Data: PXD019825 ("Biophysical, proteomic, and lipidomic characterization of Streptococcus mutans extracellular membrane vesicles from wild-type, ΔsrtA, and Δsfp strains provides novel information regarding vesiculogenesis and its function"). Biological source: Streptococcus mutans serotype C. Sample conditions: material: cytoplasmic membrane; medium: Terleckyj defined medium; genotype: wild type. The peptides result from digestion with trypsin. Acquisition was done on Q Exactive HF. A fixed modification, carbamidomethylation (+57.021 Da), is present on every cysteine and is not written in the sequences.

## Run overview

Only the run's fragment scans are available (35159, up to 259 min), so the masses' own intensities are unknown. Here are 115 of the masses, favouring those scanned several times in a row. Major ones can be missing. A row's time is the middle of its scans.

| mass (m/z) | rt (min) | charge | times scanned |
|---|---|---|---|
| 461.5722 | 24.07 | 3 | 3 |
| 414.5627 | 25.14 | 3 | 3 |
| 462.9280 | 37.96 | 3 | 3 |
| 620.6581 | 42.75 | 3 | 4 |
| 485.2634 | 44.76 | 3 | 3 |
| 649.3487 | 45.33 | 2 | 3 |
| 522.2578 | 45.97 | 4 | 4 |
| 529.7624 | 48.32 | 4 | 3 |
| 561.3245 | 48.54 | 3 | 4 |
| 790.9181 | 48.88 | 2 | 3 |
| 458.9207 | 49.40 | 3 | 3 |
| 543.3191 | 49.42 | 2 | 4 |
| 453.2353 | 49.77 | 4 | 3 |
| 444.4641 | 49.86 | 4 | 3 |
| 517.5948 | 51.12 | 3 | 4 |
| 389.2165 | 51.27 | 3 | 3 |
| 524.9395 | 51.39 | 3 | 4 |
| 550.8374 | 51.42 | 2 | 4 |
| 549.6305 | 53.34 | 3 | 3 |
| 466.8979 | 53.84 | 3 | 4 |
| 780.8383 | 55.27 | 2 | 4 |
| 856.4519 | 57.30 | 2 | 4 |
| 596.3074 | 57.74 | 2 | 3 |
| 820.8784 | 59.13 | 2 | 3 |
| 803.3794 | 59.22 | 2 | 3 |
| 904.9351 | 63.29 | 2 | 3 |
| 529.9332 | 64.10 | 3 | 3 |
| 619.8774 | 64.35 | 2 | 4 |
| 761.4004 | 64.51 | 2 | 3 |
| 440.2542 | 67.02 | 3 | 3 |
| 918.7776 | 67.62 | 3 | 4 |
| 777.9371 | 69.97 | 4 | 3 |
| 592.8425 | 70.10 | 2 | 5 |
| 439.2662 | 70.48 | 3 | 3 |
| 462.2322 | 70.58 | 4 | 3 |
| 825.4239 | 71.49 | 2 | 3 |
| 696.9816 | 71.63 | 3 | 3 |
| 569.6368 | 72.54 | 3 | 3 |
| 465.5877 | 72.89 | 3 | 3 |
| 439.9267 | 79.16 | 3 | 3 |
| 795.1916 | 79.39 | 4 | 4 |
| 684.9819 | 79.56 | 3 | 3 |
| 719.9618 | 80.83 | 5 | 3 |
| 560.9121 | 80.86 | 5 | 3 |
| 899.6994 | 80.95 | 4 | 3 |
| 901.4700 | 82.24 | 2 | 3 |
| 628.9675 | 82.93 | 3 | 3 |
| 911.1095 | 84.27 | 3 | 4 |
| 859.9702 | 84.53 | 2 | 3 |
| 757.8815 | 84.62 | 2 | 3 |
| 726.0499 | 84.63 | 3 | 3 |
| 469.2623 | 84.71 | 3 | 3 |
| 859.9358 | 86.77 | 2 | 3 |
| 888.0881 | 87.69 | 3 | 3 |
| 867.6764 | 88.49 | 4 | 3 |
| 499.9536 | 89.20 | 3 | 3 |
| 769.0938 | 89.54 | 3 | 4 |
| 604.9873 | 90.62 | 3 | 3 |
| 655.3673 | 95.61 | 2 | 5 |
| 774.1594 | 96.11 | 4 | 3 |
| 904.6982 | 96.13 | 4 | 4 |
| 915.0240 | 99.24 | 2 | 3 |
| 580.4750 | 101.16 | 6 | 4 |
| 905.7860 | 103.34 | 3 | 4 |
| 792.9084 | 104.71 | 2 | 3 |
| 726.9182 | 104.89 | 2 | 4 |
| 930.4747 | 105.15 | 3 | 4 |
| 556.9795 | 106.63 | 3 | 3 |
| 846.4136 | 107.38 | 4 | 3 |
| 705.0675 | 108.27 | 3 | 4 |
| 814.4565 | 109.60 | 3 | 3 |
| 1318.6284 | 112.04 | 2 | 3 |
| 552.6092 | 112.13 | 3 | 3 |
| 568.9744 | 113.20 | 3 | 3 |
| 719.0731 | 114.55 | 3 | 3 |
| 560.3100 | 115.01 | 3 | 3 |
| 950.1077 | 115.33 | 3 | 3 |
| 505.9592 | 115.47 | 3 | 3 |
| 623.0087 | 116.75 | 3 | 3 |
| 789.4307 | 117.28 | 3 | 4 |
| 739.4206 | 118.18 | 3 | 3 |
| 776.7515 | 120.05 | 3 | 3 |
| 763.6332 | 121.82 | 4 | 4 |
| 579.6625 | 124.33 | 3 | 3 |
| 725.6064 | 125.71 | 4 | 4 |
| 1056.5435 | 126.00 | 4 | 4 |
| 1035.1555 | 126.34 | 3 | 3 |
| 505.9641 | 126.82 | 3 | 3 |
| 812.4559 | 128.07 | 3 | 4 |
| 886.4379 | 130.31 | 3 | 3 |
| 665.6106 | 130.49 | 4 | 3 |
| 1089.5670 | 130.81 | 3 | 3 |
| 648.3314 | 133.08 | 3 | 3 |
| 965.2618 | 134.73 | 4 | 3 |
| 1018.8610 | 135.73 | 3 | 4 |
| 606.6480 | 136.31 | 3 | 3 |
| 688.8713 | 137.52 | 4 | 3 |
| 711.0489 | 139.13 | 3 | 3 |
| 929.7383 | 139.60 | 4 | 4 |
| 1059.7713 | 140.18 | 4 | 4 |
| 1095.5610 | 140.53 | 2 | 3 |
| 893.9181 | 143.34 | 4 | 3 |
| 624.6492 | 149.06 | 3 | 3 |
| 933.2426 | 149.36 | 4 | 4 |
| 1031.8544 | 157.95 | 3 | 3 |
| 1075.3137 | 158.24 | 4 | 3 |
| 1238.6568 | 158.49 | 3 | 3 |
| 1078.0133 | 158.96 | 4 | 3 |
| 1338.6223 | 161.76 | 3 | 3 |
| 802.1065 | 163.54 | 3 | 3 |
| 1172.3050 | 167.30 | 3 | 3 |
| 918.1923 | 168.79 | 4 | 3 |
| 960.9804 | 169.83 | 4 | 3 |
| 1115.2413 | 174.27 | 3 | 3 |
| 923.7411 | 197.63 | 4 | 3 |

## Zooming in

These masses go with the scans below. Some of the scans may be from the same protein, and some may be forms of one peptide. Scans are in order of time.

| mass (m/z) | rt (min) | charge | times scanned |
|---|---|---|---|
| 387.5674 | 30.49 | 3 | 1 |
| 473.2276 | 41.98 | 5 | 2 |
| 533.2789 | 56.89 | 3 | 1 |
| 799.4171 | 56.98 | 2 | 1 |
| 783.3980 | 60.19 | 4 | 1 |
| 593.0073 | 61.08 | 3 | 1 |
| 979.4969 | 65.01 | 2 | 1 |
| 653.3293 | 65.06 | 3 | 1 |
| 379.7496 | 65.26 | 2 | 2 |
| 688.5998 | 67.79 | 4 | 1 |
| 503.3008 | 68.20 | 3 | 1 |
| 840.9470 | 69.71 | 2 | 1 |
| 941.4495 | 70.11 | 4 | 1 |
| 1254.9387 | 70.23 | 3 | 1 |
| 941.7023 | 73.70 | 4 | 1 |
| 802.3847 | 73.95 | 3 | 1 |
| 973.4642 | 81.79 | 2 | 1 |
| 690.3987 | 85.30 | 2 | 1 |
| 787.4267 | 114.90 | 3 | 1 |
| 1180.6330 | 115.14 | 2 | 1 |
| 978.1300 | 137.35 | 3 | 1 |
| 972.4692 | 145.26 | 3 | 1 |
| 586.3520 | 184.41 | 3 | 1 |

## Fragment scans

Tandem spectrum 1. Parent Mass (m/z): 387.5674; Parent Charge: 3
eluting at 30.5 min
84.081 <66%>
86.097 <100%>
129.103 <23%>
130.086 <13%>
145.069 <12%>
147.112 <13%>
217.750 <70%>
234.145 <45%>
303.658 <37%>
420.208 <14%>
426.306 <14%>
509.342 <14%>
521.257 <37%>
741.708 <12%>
Fragment ions: {"84.08": "imm(K-NH3)", "86.10": "imm(L/I)", "129.10": "y1-H2O", "130.09": "y1-NH3", "147.11": "y1", "234.15": "y2", "420.21": "y4", "426.31": "b4", "509.34": "b5-H2O", "521.26": "y5"}
Peptide: KAIITLTADSK (very strong, 99%)
Source protein: Large ribosomal subunit protein uL23 (rplW, A0AAX1K133)

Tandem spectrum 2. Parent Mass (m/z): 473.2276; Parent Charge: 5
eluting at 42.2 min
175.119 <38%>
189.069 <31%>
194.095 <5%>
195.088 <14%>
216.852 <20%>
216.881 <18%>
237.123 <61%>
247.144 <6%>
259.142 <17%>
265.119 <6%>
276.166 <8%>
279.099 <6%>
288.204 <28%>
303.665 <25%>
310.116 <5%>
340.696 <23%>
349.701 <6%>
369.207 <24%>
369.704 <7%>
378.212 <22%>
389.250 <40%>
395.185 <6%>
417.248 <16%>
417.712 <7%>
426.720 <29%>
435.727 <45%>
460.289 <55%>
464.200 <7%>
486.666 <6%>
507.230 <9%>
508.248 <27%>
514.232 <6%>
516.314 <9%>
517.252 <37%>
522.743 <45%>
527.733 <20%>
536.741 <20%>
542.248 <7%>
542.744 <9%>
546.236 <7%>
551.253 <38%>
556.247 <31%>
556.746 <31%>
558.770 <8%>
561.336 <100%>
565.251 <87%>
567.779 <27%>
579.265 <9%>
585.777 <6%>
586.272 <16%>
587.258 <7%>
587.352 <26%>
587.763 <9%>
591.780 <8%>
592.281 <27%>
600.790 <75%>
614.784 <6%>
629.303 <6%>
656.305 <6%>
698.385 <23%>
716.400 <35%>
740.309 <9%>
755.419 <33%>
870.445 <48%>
Fragment ions: no ion series assigned
Peptide: no peptide assigned

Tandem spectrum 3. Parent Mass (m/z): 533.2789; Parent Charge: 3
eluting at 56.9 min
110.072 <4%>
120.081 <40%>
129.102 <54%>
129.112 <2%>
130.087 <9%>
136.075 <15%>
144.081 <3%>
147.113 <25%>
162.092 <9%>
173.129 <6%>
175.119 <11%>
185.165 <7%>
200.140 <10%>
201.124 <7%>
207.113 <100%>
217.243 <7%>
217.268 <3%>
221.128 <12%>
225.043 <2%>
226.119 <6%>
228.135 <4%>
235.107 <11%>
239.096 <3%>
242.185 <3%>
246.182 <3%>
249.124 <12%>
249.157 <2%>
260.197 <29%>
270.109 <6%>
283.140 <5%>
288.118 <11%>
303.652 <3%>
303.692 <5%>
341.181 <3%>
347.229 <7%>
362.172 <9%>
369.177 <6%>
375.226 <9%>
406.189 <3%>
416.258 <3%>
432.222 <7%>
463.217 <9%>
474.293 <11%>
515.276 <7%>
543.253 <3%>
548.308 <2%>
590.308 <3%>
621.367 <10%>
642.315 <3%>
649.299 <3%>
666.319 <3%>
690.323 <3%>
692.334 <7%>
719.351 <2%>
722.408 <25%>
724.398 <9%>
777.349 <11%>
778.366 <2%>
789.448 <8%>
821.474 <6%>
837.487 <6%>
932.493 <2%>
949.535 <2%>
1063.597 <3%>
Fragment ions: {"120.08": "imm(F)", "129.10": "y1-H2O", "130.09": "y1-NH3", "147.11": "y1", "173.13": "int. VT-CO", "200.14": "int. QV-CO", "201.12": "int. VT", "207.11": "a2", "221.13": "int. TF-CO", "228.14": "int. QV", "235.11": "b2", "242.19": "y2-H2O", "249.12": "int. TF", "260.20": "y2", "362.17": "int. FVD", "375.23": "y3", "463.22": "int. TFVD", "474.29": "y4", "621.37": "y5", "649.30": "b6", "722.41": "y6", "777.35": "b7", "821.47": "y7", "932.49": "y8-NH3", "949.54": "y8", "1063.60": "y9"}
Peptide: SFGDKNQVTFVDIK (very strong, 99%)
Source protein: DUF3137 domain-containing protein (IGS65_007945, A0AAX1K1G5)

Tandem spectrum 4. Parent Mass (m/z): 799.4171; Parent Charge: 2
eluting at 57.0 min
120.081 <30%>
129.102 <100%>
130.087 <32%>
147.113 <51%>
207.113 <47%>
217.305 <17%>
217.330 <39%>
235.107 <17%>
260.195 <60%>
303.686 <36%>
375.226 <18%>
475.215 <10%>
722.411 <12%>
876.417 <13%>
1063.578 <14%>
The same neutral mass as scan 3, in a different charge state and at about the same time. Shared peaks include that scan's b2, y1, y2, y3, y6 and y9.
Fragment ions: {"120.08": "imm(F)", "129.10": "y1-H2O", "130.09": "y1-NH3", "147.11": "y1", "207.11": "a2", "235.11": "b2", "260.20": "y2", "375.23": "y3", "722.41": "y6", "876.42": "b8", "1063.58": "y9"}
Peptide: SFGDKNQVTFVDIK (strong, 90%)
Source protein: DUF3137 domain-containing protein (IGS65_007945, A0AAX1K1G5)

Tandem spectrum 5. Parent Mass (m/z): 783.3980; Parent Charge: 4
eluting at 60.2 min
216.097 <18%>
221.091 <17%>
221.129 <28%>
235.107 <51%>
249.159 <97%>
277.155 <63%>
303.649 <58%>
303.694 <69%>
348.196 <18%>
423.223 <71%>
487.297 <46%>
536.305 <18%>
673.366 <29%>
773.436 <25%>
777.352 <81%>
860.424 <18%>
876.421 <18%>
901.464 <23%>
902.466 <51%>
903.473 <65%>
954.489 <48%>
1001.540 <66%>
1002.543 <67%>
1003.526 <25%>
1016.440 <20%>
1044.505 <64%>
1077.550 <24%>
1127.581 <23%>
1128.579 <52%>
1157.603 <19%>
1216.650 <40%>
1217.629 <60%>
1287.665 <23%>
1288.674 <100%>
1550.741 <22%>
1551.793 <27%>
Fragment ions: {"235.11": "b2", "423.22": "y3", "536.31": "y4", "673.37": "y5", "777.35": "b7", "876.42": "b8", "1003.53": "y17(2+)", "1044.51": "y9", "1127.58": "y19(2+)", "1157.60": "y10"}
Peptide: SFGDKNQVTFVDIKHQQIGGEQHIFEK with an M+1 precursor (moderate, 80%); else none of these (very weak, 20%)
Source protein: DUF3137 domain-containing protein (IGS65_007945, A0AAX1K1G5), if the peptide is right

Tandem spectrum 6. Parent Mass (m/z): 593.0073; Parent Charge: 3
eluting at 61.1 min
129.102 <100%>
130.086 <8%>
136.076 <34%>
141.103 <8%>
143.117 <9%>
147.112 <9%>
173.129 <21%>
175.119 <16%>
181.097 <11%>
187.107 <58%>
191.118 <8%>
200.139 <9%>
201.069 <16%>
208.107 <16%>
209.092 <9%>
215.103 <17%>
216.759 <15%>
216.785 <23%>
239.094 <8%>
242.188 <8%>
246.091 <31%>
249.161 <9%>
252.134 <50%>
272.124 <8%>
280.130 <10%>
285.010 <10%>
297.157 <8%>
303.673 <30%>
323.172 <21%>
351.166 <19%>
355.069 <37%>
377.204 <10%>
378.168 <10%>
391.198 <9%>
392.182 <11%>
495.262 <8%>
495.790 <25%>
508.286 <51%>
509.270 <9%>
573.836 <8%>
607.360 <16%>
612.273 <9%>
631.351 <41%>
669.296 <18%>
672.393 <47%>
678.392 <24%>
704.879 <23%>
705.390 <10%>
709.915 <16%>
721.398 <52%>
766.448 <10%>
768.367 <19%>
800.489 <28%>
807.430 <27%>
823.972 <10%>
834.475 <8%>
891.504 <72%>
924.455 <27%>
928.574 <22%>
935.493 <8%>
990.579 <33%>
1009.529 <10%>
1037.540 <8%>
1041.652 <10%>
Fragment ions: {"129.10": "y1-H2O", "130.09": "y1-NH3", "136.08": "imm(Y)", "147.11": "y1", "246.09": "b2", "377.20": "y3", "672.39": "y6", "709.92": "y12(2+)", "766.45": "y13(2+)", "800.49": "y7", "807.43": "b14-NH3(2+)", "928.57": "y8", "1041.65": "y9"}
Peptide: MNLYDVIKKPVVTEK (strong, 90%)
Source protein: Large ribosomal subunit protein uL23 (rplW, A0AAX1K133)

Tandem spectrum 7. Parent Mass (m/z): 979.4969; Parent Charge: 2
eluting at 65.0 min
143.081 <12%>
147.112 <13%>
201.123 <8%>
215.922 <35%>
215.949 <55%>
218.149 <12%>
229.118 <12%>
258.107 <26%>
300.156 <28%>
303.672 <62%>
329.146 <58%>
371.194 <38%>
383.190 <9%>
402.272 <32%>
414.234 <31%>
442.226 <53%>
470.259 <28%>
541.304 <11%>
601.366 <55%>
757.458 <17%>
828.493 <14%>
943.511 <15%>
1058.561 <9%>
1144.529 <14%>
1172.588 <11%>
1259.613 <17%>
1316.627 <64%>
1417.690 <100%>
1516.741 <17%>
Fragment ions: {"143.08": "b2", "147.11": "y1", "201.12": "y2-NH3", "218.15": "y2", "229.12": "int. DL", "258.11": "int. AAD", "300.16": "int. ADL", "329.15": "b4", "371.19": "int. AADL", "402.27": "y4", "414.23": "a5", "442.23": "b5", "541.30": "b6", "601.37": "y6", "757.46": "y8", "828.49": "y9", "943.51": "y10", "1058.56": "y11", "1172.59": "y12", "1259.61": "y13", "1316.63": "y14", "1417.69": "y15", "1516.74": "y16"}
Peptide: AAADLVTGSNDDAGVAQAIAK (very strong, 99%)
Source protein: Cof-type HAD-IIB family hydrolase (IGS65_005730, A0AAX1K0Z1)

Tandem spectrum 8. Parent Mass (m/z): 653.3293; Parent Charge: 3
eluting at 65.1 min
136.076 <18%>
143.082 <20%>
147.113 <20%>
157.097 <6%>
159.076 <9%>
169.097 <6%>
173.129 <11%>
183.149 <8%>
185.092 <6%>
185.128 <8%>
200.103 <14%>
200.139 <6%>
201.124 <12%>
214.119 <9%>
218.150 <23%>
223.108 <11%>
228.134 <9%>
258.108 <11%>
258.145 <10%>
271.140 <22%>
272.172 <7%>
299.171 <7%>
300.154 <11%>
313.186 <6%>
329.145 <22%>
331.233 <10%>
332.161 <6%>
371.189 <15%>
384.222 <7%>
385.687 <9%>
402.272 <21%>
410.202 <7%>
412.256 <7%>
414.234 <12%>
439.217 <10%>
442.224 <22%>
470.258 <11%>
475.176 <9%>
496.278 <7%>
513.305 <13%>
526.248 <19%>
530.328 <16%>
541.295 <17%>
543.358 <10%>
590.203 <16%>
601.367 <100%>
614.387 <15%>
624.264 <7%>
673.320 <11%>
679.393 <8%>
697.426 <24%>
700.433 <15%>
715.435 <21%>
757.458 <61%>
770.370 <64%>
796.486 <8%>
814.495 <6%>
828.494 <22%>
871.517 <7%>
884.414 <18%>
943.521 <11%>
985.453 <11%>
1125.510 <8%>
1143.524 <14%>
Same neutral mass as scan 7, at another charge and at about the same time. The peaks in common include that scan's b6, y1, y2, y4, y6, y8, y9 and y10.
Fragment ions: {"143.08": "b2", "147.11": "y1", "157.10": "int. GV", "159.08": "int. TG", "185.13": "int. AI", "200.10": "int. AQ", "200.14": "y2-H2O", "201.12": "y2-NH3", "214.12": "b3", "218.15": "y2", "228.13": "int. AGV", "258.11": "int. AAD", "258.15": "int. VTG", "271.14": "int. AQA", "299.17": "int. VAQ", "300.15": "int. ADL", "313.19": "int. QAI", "329.15": "b4", "331.23": "y3", "384.22": "int. AQAI", "402.27": "y4", "513.31": "y5-NH3", "530.33": "y5", "541.30": "b6", "601.37": "y6", "700.43": "y7", "757.46": "y8", "828.49": "y9", "943.52": "y10"}
Peptide: AAADLVTGSNDDAGVAQAIAK (very strong, 99%)
Source protein: Cof-type HAD-IIB family hydrolase (IGS65_005730, A0AAX1K0Z1)
Probable co-eluting peptide: KTVTLATVGTTNPFSYEK/3 at m/z 653.01, with y3 439.22, y4 526.25, b6 614.39, y5 673.32, b7 715.44, y6 770.37, y7 884.41, y10 1143.52

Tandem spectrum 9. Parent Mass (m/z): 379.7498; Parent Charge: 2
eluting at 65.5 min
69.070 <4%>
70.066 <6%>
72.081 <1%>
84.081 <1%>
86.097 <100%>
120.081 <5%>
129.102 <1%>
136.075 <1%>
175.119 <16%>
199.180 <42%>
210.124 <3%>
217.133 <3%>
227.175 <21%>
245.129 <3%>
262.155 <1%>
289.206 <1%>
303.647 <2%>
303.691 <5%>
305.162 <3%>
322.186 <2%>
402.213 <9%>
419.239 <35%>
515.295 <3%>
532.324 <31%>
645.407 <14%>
Fragment ions: no ion series assigned
Peptide: no reliable match

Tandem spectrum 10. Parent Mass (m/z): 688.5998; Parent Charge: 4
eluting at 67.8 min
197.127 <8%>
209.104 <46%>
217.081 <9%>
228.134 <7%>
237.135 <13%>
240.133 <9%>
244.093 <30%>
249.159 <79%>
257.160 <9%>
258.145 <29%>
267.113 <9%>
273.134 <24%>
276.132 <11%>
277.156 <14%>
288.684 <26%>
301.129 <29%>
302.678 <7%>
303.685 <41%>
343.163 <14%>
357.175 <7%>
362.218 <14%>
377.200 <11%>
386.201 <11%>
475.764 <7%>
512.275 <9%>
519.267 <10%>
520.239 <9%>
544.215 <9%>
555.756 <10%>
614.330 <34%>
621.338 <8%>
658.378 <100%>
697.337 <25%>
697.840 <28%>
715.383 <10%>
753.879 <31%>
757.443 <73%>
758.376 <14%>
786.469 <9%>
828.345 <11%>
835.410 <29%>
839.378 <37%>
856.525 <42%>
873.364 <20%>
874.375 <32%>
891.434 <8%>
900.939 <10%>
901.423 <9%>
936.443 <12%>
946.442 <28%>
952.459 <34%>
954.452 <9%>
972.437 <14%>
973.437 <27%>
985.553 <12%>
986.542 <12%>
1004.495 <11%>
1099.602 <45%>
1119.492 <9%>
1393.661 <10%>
Fragment ions: {"209.10": "b2", "257.16": "y2-H2O", "258.15": "y2-NH3", "302.68": "b6(2+)", "386.20": "y3-NH3", "475.76": "b9(2+)", "621.34": "y5", "697.34": "y12(2+)", "697.84": "y12(2+) iso1", "753.88": "y13(2+)", "835.41": "y14(2+)", "900.94": "y15(2+)", "936.44": "y16(2+)", "1393.66": "y12"}
Peptide: HAAKPVFQAMYLGESDRLDAFQQK with an M+1 precursor (strong, 90%)
Source protein: Cof-type HAD-IIB family hydrolase (IGS65_005730, A0AAX1K0Z1)

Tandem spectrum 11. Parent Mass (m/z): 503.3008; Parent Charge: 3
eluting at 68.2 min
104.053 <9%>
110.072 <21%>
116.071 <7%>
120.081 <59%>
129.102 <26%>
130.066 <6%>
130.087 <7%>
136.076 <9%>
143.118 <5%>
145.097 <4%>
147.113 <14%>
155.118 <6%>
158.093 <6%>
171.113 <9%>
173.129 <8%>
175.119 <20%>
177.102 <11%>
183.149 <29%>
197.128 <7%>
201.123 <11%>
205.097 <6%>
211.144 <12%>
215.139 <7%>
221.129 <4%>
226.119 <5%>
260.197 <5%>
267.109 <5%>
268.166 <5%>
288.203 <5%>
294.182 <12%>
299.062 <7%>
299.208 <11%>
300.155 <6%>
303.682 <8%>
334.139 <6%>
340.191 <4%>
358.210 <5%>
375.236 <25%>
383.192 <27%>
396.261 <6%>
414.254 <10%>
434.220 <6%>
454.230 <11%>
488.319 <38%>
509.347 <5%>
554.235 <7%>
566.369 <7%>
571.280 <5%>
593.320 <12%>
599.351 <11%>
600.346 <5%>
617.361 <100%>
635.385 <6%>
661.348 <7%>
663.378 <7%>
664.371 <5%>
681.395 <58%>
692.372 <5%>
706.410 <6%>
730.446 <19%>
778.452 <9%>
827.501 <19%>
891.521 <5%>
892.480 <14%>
Fragment ions: {"143.12": "int. VA-CO", "158.09": "y1-NH3", "171.11": "int. VA", "173.13": "int. IS-CO", "175.12": "y1", "201.12": "int. IS", "211.14": "b2-NH3", "268.17": "int. VAP", "288.20": "y2", "299.21": "b3", "358.21": "y3-NH3", "375.24": "y3", "383.19": "int. PLGD", "396.26": "b4", "414.25": "y7(2+)", "488.32": "y4", "509.35": "b5", "566.37": "b6", "599.35": "y5-H2O", "617.36": "y5", "663.38": "b7-H2O", "664.37": "b7-NH3", "681.40": "b7", "730.45": "y6", "778.45": "b8", "827.50": "y7"}
Peptide: KVAPLGDPIEISLR (very strong, 99%)
Source protein: Ferrous iron transport protein A (IGS65_005110, A0AAX1JZL0)

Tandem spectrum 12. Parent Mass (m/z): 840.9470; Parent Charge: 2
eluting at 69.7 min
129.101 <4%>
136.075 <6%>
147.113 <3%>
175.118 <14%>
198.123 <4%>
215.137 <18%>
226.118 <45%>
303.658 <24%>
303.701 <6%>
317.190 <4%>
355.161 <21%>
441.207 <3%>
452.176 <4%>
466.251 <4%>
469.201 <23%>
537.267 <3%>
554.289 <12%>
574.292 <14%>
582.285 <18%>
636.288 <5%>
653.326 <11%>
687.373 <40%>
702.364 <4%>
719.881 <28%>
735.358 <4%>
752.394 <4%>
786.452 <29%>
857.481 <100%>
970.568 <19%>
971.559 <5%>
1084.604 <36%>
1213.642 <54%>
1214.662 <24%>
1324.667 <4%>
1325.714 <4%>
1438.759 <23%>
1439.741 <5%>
Fragment ions: {"175.12": "y1", "198.12": "int. PQ-CO", "215.14": "a2", "226.12": "int. PQ", "317.19": "y3", "355.16": "int. PQE", "469.20": "int. PQEN", "574.29": "y5", "582.29": "int. PQENI", "653.33": "int. PQENIA", "687.37": "y6", "719.88": "y13(2+)", "786.45": "y7", "857.48": "y8", "970.57": "y9", "1084.60": "y10", "1213.64": "y11", "1324.67": "y12-NH3", "1438.76": "y13"}
Peptide: EIPQENIAVIQEAAR (very strong, 99%)
Source protein: Cof-type HAD-IIB family hydrolase (IGS65_005730, A0AAX1K0Z1)

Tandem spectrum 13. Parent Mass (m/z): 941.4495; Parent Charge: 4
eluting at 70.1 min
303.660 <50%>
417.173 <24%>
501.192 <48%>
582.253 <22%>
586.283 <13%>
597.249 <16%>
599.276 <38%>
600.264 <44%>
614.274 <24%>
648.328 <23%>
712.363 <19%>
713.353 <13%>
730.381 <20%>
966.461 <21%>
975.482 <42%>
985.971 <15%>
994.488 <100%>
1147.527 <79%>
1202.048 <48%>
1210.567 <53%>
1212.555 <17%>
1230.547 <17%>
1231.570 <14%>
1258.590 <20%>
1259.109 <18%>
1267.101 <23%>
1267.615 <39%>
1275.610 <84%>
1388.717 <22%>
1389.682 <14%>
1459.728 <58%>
Fragment ions: {"417.17": "b5", "501.19": "b6-NH3", "599.28": "b7-H2O", "600.26": "b7-NH3", "648.33": "y6", "712.36": "y21(3+)", "713.35": "b8-NH3", "730.38": "b8", "975.48": "y9", "985.97": "y20-NH3(2+)", "994.49": "y20(2+)", "1147.53": "y11", "1202.05": "y24-NH3(2+)", "1210.57": "y24(2+)", "1212.56": "b13-H2O", "1230.55": "b13", "1258.59": "y12-NH3", "1267.10": "y25(2+)", "1275.61": "y12", "1388.72": "y13", "1459.73": "y14"}
Peptide: GSSNATVLGDDNVIGNNFGSGNNVAIKGDNNVNSNSVK (strong, 90%)
Source protein: DUF3137 domain-containing protein (IGS65_007945, A0AAX1K1G5)

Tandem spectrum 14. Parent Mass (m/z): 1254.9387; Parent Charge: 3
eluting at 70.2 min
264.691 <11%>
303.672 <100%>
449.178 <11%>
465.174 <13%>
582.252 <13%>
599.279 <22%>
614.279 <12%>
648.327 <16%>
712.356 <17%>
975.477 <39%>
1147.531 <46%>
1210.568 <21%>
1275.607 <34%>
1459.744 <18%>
Same neutral mass as scan 13, at another charge and at about the same time. Recurring here: scan 13's y6, y9, y11, y12, y14 and y24(2+).
Fragment ions: {"599.28": "b7-H2O", "648.33": "y6", "712.36": "b8-H2O", "975.48": "y9", "1147.53": "y11", "1210.57": "y24(2+)", "1275.61": "y12", "1459.74": "y14"}
Peptide: GSSNATVLGDDNVIGNNFGSGNNVAIKGDNNVNSNSVK (weak, 60%); else none of these (weak, 40%)
Source protein: DUF3137 domain-containing protein (IGS65_007945, A0AAX1K1G5), if the peptide is right

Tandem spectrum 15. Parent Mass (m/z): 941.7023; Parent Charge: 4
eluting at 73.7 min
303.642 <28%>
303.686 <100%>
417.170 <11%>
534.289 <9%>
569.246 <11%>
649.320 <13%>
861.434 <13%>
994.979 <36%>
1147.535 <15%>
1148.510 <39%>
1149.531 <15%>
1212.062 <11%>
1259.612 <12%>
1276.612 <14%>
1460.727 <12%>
Fragment ions: {"417.17": "b5", "534.29": "y5", "649.32": "y6", "994.98": "y20(2+)", "1148.51": "y11", "1276.61": "y12", "1460.73": "y14"}
Peptide: GSSNATVLGDDNVIGNNFGSGNNVAIKGDNNVN(+0.98)SNSVK (very weak, 25%); else GSSNATVLGDDNVIGNNFGSGNNVAIKGDN(+0.98)NVNSNSVK (very weak, 25%); else none of these (weak, 50%)
These differ only in where the modification sits.
Source protein: DUF3137 domain-containing protein (IGS65_007945, A0AAX1K1G5), if the peptide is right

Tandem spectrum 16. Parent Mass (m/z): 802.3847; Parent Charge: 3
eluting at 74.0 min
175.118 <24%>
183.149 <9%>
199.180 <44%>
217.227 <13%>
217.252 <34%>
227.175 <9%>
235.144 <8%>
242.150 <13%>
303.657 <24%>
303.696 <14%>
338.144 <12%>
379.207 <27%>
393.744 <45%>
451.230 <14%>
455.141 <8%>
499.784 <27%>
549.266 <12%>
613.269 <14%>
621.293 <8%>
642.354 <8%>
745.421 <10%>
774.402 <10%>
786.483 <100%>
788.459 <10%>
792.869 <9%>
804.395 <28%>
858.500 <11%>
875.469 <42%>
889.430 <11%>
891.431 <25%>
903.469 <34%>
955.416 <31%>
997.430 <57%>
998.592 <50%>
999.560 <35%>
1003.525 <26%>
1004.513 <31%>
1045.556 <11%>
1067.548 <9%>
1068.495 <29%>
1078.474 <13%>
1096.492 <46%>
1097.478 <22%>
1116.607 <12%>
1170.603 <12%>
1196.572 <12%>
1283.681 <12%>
Fragment ions: {"338.14": "b3", "379.21": "y3", "451.23": "b4", "613.27": "y5", "621.29": "b6-H2O", "891.43": "y8-CH4SO", "955.42": "y8", "997.43": "b9", "1004.51": "y9-CH4SO", "1068.50": "y9", "1078.47": "b10-H2O", "1096.49": "b10", "1196.57": "y10"}
Peptide: EHAISTQDDVIQIDNISM(+15.99)MTK (moderate, 75%); else EHAISTQDDVIQIDNISMM(+15.99)TK (very weak, 15%)
These differ only in where the modification sits.
Source protein: DUF3137 domain-containing protein (IGS65_007945, A0AAX1K1G5)

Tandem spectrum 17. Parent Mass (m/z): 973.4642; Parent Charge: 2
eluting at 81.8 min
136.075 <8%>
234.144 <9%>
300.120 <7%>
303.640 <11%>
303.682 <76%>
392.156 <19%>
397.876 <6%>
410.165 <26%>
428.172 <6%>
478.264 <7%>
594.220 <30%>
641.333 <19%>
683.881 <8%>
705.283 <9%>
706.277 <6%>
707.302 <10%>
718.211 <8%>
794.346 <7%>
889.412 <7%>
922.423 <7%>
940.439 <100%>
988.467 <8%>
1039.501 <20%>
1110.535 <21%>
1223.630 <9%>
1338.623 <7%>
Fragment ions: {"136.08": "imm(Y)", "234.14": "y2", "428.17": "b5-NH3", "478.26": "y4", "594.22": "int. PSDYM", "641.33": "y5", "705.28": "b7-H2O", "706.28": "b7-NH3", "707.30": "int. PSDYMI", "889.41": "b9-H2O", "922.42": "y8-H2O", "940.44": "y8", "988.47": "b10-H2O", "1039.50": "y9", "1110.54": "y10", "1223.63": "y11"}
Peptide: QGGTTYDIAVPSDYMISK (strong, 90%)
Source protein: ABC transporter substrate-binding protein (IGS65_003335, A0AAX1K506)

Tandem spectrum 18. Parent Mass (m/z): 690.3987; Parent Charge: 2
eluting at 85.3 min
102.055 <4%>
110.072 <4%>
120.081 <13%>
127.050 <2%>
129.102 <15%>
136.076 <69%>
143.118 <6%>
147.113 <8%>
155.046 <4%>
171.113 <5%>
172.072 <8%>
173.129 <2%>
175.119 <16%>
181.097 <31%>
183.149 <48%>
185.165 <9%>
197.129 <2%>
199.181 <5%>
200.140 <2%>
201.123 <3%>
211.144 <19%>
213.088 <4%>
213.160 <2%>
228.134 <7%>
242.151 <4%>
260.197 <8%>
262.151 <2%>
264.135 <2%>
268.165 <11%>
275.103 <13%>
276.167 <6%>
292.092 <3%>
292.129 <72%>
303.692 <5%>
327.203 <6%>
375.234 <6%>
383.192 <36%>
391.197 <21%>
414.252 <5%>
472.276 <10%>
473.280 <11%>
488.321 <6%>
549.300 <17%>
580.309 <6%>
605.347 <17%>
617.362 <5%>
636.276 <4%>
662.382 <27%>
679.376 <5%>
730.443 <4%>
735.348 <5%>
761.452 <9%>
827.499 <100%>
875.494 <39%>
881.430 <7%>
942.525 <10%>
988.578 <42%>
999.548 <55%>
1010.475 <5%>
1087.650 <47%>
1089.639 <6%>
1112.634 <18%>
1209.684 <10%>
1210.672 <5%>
Against scan 11, the neutral mass is about 128.10 Da lighter. The peaks in common include that scan's y1, y3, y4, y5, y6, y7 and y7(2+). Moved by the same mass: scan 11's b3 to 171.11 (b2 here), b4 to 268.17 (b3 here).
Fragment ions: {"102.06": "imm(E)", "143.12": "a2", "171.11": "b2", "175.12": "y1", "268.17": "b3", "375.23": "y3", "383.19": "int. PLGD", "414.25": "y7(2+)", "488.32": "y4", "605.35": "y11(2+)", "617.36": "y5", "730.44": "y6", "827.50": "y7", "942.53": "y8", "999.55": "y9", "1112.63": "y10", "1209.68": "y11"}
Peptide: VAPLGDPIEISLR (very strong, 99%)
Source protein: Ferrous iron transport protein A (IGS65_005110, A0AAX1JZL0)

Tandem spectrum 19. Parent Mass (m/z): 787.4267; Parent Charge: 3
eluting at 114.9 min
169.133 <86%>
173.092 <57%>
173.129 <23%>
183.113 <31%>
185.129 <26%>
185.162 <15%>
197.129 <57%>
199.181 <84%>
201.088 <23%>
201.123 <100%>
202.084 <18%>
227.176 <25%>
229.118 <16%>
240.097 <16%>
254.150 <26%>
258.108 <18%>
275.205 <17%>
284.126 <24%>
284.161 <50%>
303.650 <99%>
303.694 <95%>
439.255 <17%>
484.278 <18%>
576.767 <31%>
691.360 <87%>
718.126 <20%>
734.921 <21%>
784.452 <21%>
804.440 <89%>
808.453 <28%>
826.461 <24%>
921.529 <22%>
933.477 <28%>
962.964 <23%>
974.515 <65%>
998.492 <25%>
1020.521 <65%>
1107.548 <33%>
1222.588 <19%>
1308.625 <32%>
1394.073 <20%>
Fragment ions: {"199.18": "a2", "227.18": "b2", "484.28": "b4", "691.36": "y6", "804.44": "y7", "808.45": "b7-H2O", "826.46": "b7", "921.53": "b8-H2O", "933.48": "y8", "1020.52": "y9", "1107.55": "y10", "1308.63": "y12"}
Peptide: LLEQLQTIISNSSELSEQTVK (strong, 90%)
Source protein: DUF3137 domain-containing protein (IGS65_007945, A0AAX1K1G5)

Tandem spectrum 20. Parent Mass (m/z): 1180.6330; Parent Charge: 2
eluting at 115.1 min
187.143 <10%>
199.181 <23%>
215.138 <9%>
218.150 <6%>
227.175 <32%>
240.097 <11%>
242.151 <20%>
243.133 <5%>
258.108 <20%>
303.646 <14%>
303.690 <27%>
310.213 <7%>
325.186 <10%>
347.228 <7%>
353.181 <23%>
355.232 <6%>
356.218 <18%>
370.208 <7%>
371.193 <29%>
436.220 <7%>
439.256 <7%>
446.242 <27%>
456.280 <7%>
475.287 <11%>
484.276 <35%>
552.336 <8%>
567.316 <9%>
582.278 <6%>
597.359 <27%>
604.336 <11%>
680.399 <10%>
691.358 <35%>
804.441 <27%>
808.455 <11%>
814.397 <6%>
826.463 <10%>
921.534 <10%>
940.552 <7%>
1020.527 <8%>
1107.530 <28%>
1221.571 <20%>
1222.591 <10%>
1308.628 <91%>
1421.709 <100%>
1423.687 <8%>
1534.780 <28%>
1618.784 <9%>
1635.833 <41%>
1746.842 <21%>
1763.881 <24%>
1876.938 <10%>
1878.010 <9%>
Same neutral mass as scan 19, in a different charge state and at about the same time. Shared peaks include scan 19's b2, b4, b7, y6, y7, y9 and y12.
Fragment ions: {"187.14": "int. TI-CO", "199.18": "a2", "215.14": "int. TI", "227.18": "b2", "240.10": "int. EQ-H2O", "242.15": "int. QL", "243.13": "int. LE", "258.11": "int. EQ", "347.23": "y3", "353.18": "int. LEQ-H2O", "356.22": "b3", "370.21": "int. QLQ", "371.19": "int. LEQ", "456.28": "a4", "475.29": "y4", "484.28": "b4", "597.36": "b5", "604.34": "y5", "691.36": "y6", "804.44": "y7", "808.46": "b7-H2O", "826.46": "b7", "921.53": "b8-H2O", "1020.53": "y9", "1308.63": "y12", "1421.71": "y13", "1534.78": "y14", "1635.83": "y15", "1763.88": "y16"}
Peptide: LLEQLQTIISNSSELSEQTVK (very strong, 99%)
Source protein: DUF3137 domain-containing protein (IGS65_007945, A0AAX1K1G5)

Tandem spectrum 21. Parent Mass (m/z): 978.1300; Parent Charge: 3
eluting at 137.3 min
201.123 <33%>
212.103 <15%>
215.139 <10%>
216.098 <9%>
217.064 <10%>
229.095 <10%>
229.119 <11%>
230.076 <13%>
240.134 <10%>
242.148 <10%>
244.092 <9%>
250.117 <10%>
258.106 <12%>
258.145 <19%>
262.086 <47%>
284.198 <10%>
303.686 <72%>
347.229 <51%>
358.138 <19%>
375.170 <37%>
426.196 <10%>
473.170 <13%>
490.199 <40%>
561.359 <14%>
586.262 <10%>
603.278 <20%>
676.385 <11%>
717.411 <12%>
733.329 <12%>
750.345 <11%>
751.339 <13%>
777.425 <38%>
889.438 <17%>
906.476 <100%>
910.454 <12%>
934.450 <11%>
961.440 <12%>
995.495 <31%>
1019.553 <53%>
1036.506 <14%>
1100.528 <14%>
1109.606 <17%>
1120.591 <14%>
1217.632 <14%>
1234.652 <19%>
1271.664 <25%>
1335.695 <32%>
Fragment ions: {"201.12": "int. LS", "215.14": "int. TI", "216.10": "int. TN", "229.12": "int. LD", "230.08": "int. ND", "244.09": "int. NE", "262.09": "b2", "347.23": "y3", "358.14": "b3-NH3", "375.17": "b3", "426.20": "b4-CH4SO", "473.17": "b4-NH3", "490.20": "b4", "561.36": "y5", "586.26": "b5-NH3", "603.28": "b5", "676.39": "y6", "733.33": "b6-NH3", "750.35": "b6", "777.43": "y7", "889.44": "y8-NH3", "906.48": "y8", "1019.55": "y9", "1120.59": "y10", "1217.63": "y11-NH3", "1234.65": "y11", "1335.70": "y12"}
Peptide: M(+15.99)NLDLFNDLFN(+0.98)NETNTIETDTLSIK (very weak, 30%); else M(+15.99)NLDLFN(+0.98)DLFNNETNTIETDTLSIK (very weak, 30%); else M(+15.99)NLDLFNDLFNN(+0.98)ETNTIETDTLSIK (very weak, 25%); else M(+15.99)NLDLFNDLFNNETNTIETDTLSIK with an M+1 precursor (very weak, 5%)
Deamidation and a 13C precursor both add about 1 Da.
Source protein: DUF3137 domain-containing protein (IGS65_007945, A0AAX1K1G5)

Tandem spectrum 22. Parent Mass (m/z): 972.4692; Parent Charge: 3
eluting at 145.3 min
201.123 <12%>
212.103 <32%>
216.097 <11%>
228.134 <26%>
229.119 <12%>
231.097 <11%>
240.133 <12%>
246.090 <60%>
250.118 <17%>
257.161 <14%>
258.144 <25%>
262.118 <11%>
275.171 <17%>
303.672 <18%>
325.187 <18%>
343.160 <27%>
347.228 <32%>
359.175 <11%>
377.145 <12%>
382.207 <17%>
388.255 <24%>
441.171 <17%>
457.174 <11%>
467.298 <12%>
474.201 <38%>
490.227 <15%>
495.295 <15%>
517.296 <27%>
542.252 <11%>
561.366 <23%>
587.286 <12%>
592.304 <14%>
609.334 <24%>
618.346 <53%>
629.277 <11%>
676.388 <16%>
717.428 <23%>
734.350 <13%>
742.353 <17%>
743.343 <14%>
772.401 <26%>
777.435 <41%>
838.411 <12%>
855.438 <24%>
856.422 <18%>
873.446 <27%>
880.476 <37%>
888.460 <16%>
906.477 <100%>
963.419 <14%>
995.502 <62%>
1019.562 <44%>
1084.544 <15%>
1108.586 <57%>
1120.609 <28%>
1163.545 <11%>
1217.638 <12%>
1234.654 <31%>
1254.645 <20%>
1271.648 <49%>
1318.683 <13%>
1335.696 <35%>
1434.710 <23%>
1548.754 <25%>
Fragment ions: {"246.09": "b2", "343.16": "int. NLD", "347.23": "y3", "359.18": "b3", "377.15": "int. FND", "457.17": "b4-NH3", "474.20": "b4", "490.23": "int. DLFN", "561.37": "y5", "587.29": "b5", "676.39": "y6", "734.35": "b6", "777.44": "y7", "838.41": "y15-NH3(2+)", "888.46": "y8-H2O", "906.48": "y8", "963.42": "b8", "1019.56": "y9", "1120.61": "y10", "1234.65": "y11", "1318.68": "y12-NH3", "1335.70": "y12"}
Peptide: MNLDLFNDLFNNETNTIETDTLSIK (very strong, 99%)
Source protein: DUF3137 domain-containing protein (IGS65_007945, A0AAX1K1G5)
Probable co-eluting peptide: LGSINSMGLPNLGINYYLDYVTELQK/3 at m/z 972.50, with b3 258.14, y2 275.17, y3 388.26, y4 517.30, y5 618.35, b9 873.45, y7 880.48, y8 995.50, b11 1084.54, y9 1108.59, b13 1254.65, y10 1271.65, y11 1434.71, y12 1548.75

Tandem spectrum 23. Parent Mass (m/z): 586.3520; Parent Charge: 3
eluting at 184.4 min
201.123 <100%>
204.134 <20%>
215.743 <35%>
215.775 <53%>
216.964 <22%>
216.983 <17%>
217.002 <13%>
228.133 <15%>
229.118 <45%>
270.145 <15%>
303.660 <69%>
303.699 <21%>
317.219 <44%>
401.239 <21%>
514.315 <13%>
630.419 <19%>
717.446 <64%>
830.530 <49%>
Fragment ions: {"201.12": "a2", "204.13": "y2", "228.13": "int. LGG", "229.12": "b2", "317.22": "y3", "401.24": "int. IISS", "630.42": "y6", "717.45": "y7", "830.53": "y8"}
Peptide: DLISGTLGGIISSLLLGK (strong, 90%)
Source protein: DUF3137 domain-containing protein (IGS65_007945, A0AAX1K1G5)

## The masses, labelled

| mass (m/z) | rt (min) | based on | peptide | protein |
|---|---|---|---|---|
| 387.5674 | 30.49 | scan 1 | KAIITLTADSK | rplW |
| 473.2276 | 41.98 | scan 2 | no label | - |
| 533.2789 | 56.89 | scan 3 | SFGDKNQVTFVDIK | DUF3137 domain-containing protein (A0AAX1K1G5) |
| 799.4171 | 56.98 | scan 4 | SFGDKNQVTFVDIK | DUF3137 domain-containing protein (A0AAX1K1G5) |
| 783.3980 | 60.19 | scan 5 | SFGDKNQVTFVDIKHQQIGGEQHIFEK with an M+1 precursor (uncertain) | DUF3137 domain-containing protein (A0AAX1K1G5), if the peptide is right |
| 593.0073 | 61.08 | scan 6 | MNLYDVIKKPVVTEK | rplW |
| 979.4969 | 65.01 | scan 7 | AAADLVTGSNDDAGVAQAIAK | Cof-type HAD-IIB family hydrolase (A0AAX1K0Z1) |
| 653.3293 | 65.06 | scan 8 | AAADLVTGSNDDAGVAQAIAK | Cof-type HAD-IIB family hydrolase (A0AAX1K0Z1) |
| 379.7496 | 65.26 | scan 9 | no label | - |
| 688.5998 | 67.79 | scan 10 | HAAKPVFQAMYLGESDRLDAFQQK with an M+1 precursor | Cof-type HAD-IIB family hydrolase (A0AAX1K0Z1) |
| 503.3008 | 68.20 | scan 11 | KVAPLGDPIEISLR | Ferrous iron transport protein A (A0AAX1JZL0) |
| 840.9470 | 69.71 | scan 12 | EIPQENIAVIQEAAR | Cof-type HAD-IIB family hydrolase (A0AAX1K0Z1) |
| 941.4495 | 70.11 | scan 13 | GSSNATVLGDDNVIGNNFGSGNNVAIKGDNNVNSNSVK | DUF3137 domain-containing protein (A0AAX1K1G5) |
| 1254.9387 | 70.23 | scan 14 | GSSNATVLGDDNVIGNNFGSGNNVAIKGDNNVNSNSVK (uncertain) | DUF3137 domain-containing protein (A0AAX1K1G5), if the peptide is right |
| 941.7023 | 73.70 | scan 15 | GSSNATVLGDDNVIGNNFGSGNNVAIKGDNNVN(+0.98)SNSVK (only a guess) | DUF3137 domain-containing protein (A0AAX1K1G5), if the peptide is right |
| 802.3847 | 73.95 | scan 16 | EHAISTQDDVIQIDNISM(+15.99)MTK (site uncertain) | DUF3137 domain-containing protein (A0AAX1K1G5) |
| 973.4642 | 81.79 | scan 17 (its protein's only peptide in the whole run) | QGGTTYDIAVPSDYMISK | ABC transporter substrate-binding protein (A0AAX1K506) (rests on one peptide) |
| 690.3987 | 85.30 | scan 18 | VAPLGDPIEISLR | Ferrous iron transport protein A (A0AAX1JZL0) |
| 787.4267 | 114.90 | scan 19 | LLEQLQTIISNSSELSEQTVK | DUF3137 domain-containing protein (A0AAX1K1G5) |
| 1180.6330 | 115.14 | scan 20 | LLEQLQTIISNSSELSEQTVK | DUF3137 domain-containing protein (A0AAX1K1G5) |
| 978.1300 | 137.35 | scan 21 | M(+15.99)NLDLFNDLFN(+0.98)NETNTIETDTLSIK (uncertain) | DUF3137 domain-containing protein (A0AAX1K1G5) |
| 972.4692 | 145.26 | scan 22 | MNLDLFNDLFNNETNTIETDTLSIK | DUF3137 domain-containing protein (A0AAX1K1G5) |
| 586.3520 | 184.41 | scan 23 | DLISGTLGGIISSLLLGK | DUF3137 domain-containing protein (A0AAX1K1G5) |

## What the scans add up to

- Scans 1 and 6: 2 peptides of Large ribosomal subunit protein uL23 (rplW, A0AAX1K133). These scans cover residues 1-15 and 78-88 of its 99 residues.
- Scans 3, 4, 13, 16, 19, 20, 21, 22 and 23: 6 peptides of DUF3137 domain-containing protein (IGS65_007945, A0AAX1K1G5). These scans cover residues 1-46, 135-148, 162-199, 219-239 and 274-291 of its 291 residues. Scans 5, 14 and 15 may belong here too.
- Scans 7, 8, 10 and 12: 3 peptides of Cof-type HAD-IIB family hydrolase (IGS65_005730, A0AAX1K0Z1). These scans cover residues 21-35, 150-173 and 250-270 of its 275 residues.
- Scans 11 and 18: 2 peptides of Ferrous iron transport protein A (IGS65_005110, A0AAX1JZL0). These scans cover residues 120-133 of its 158 residues.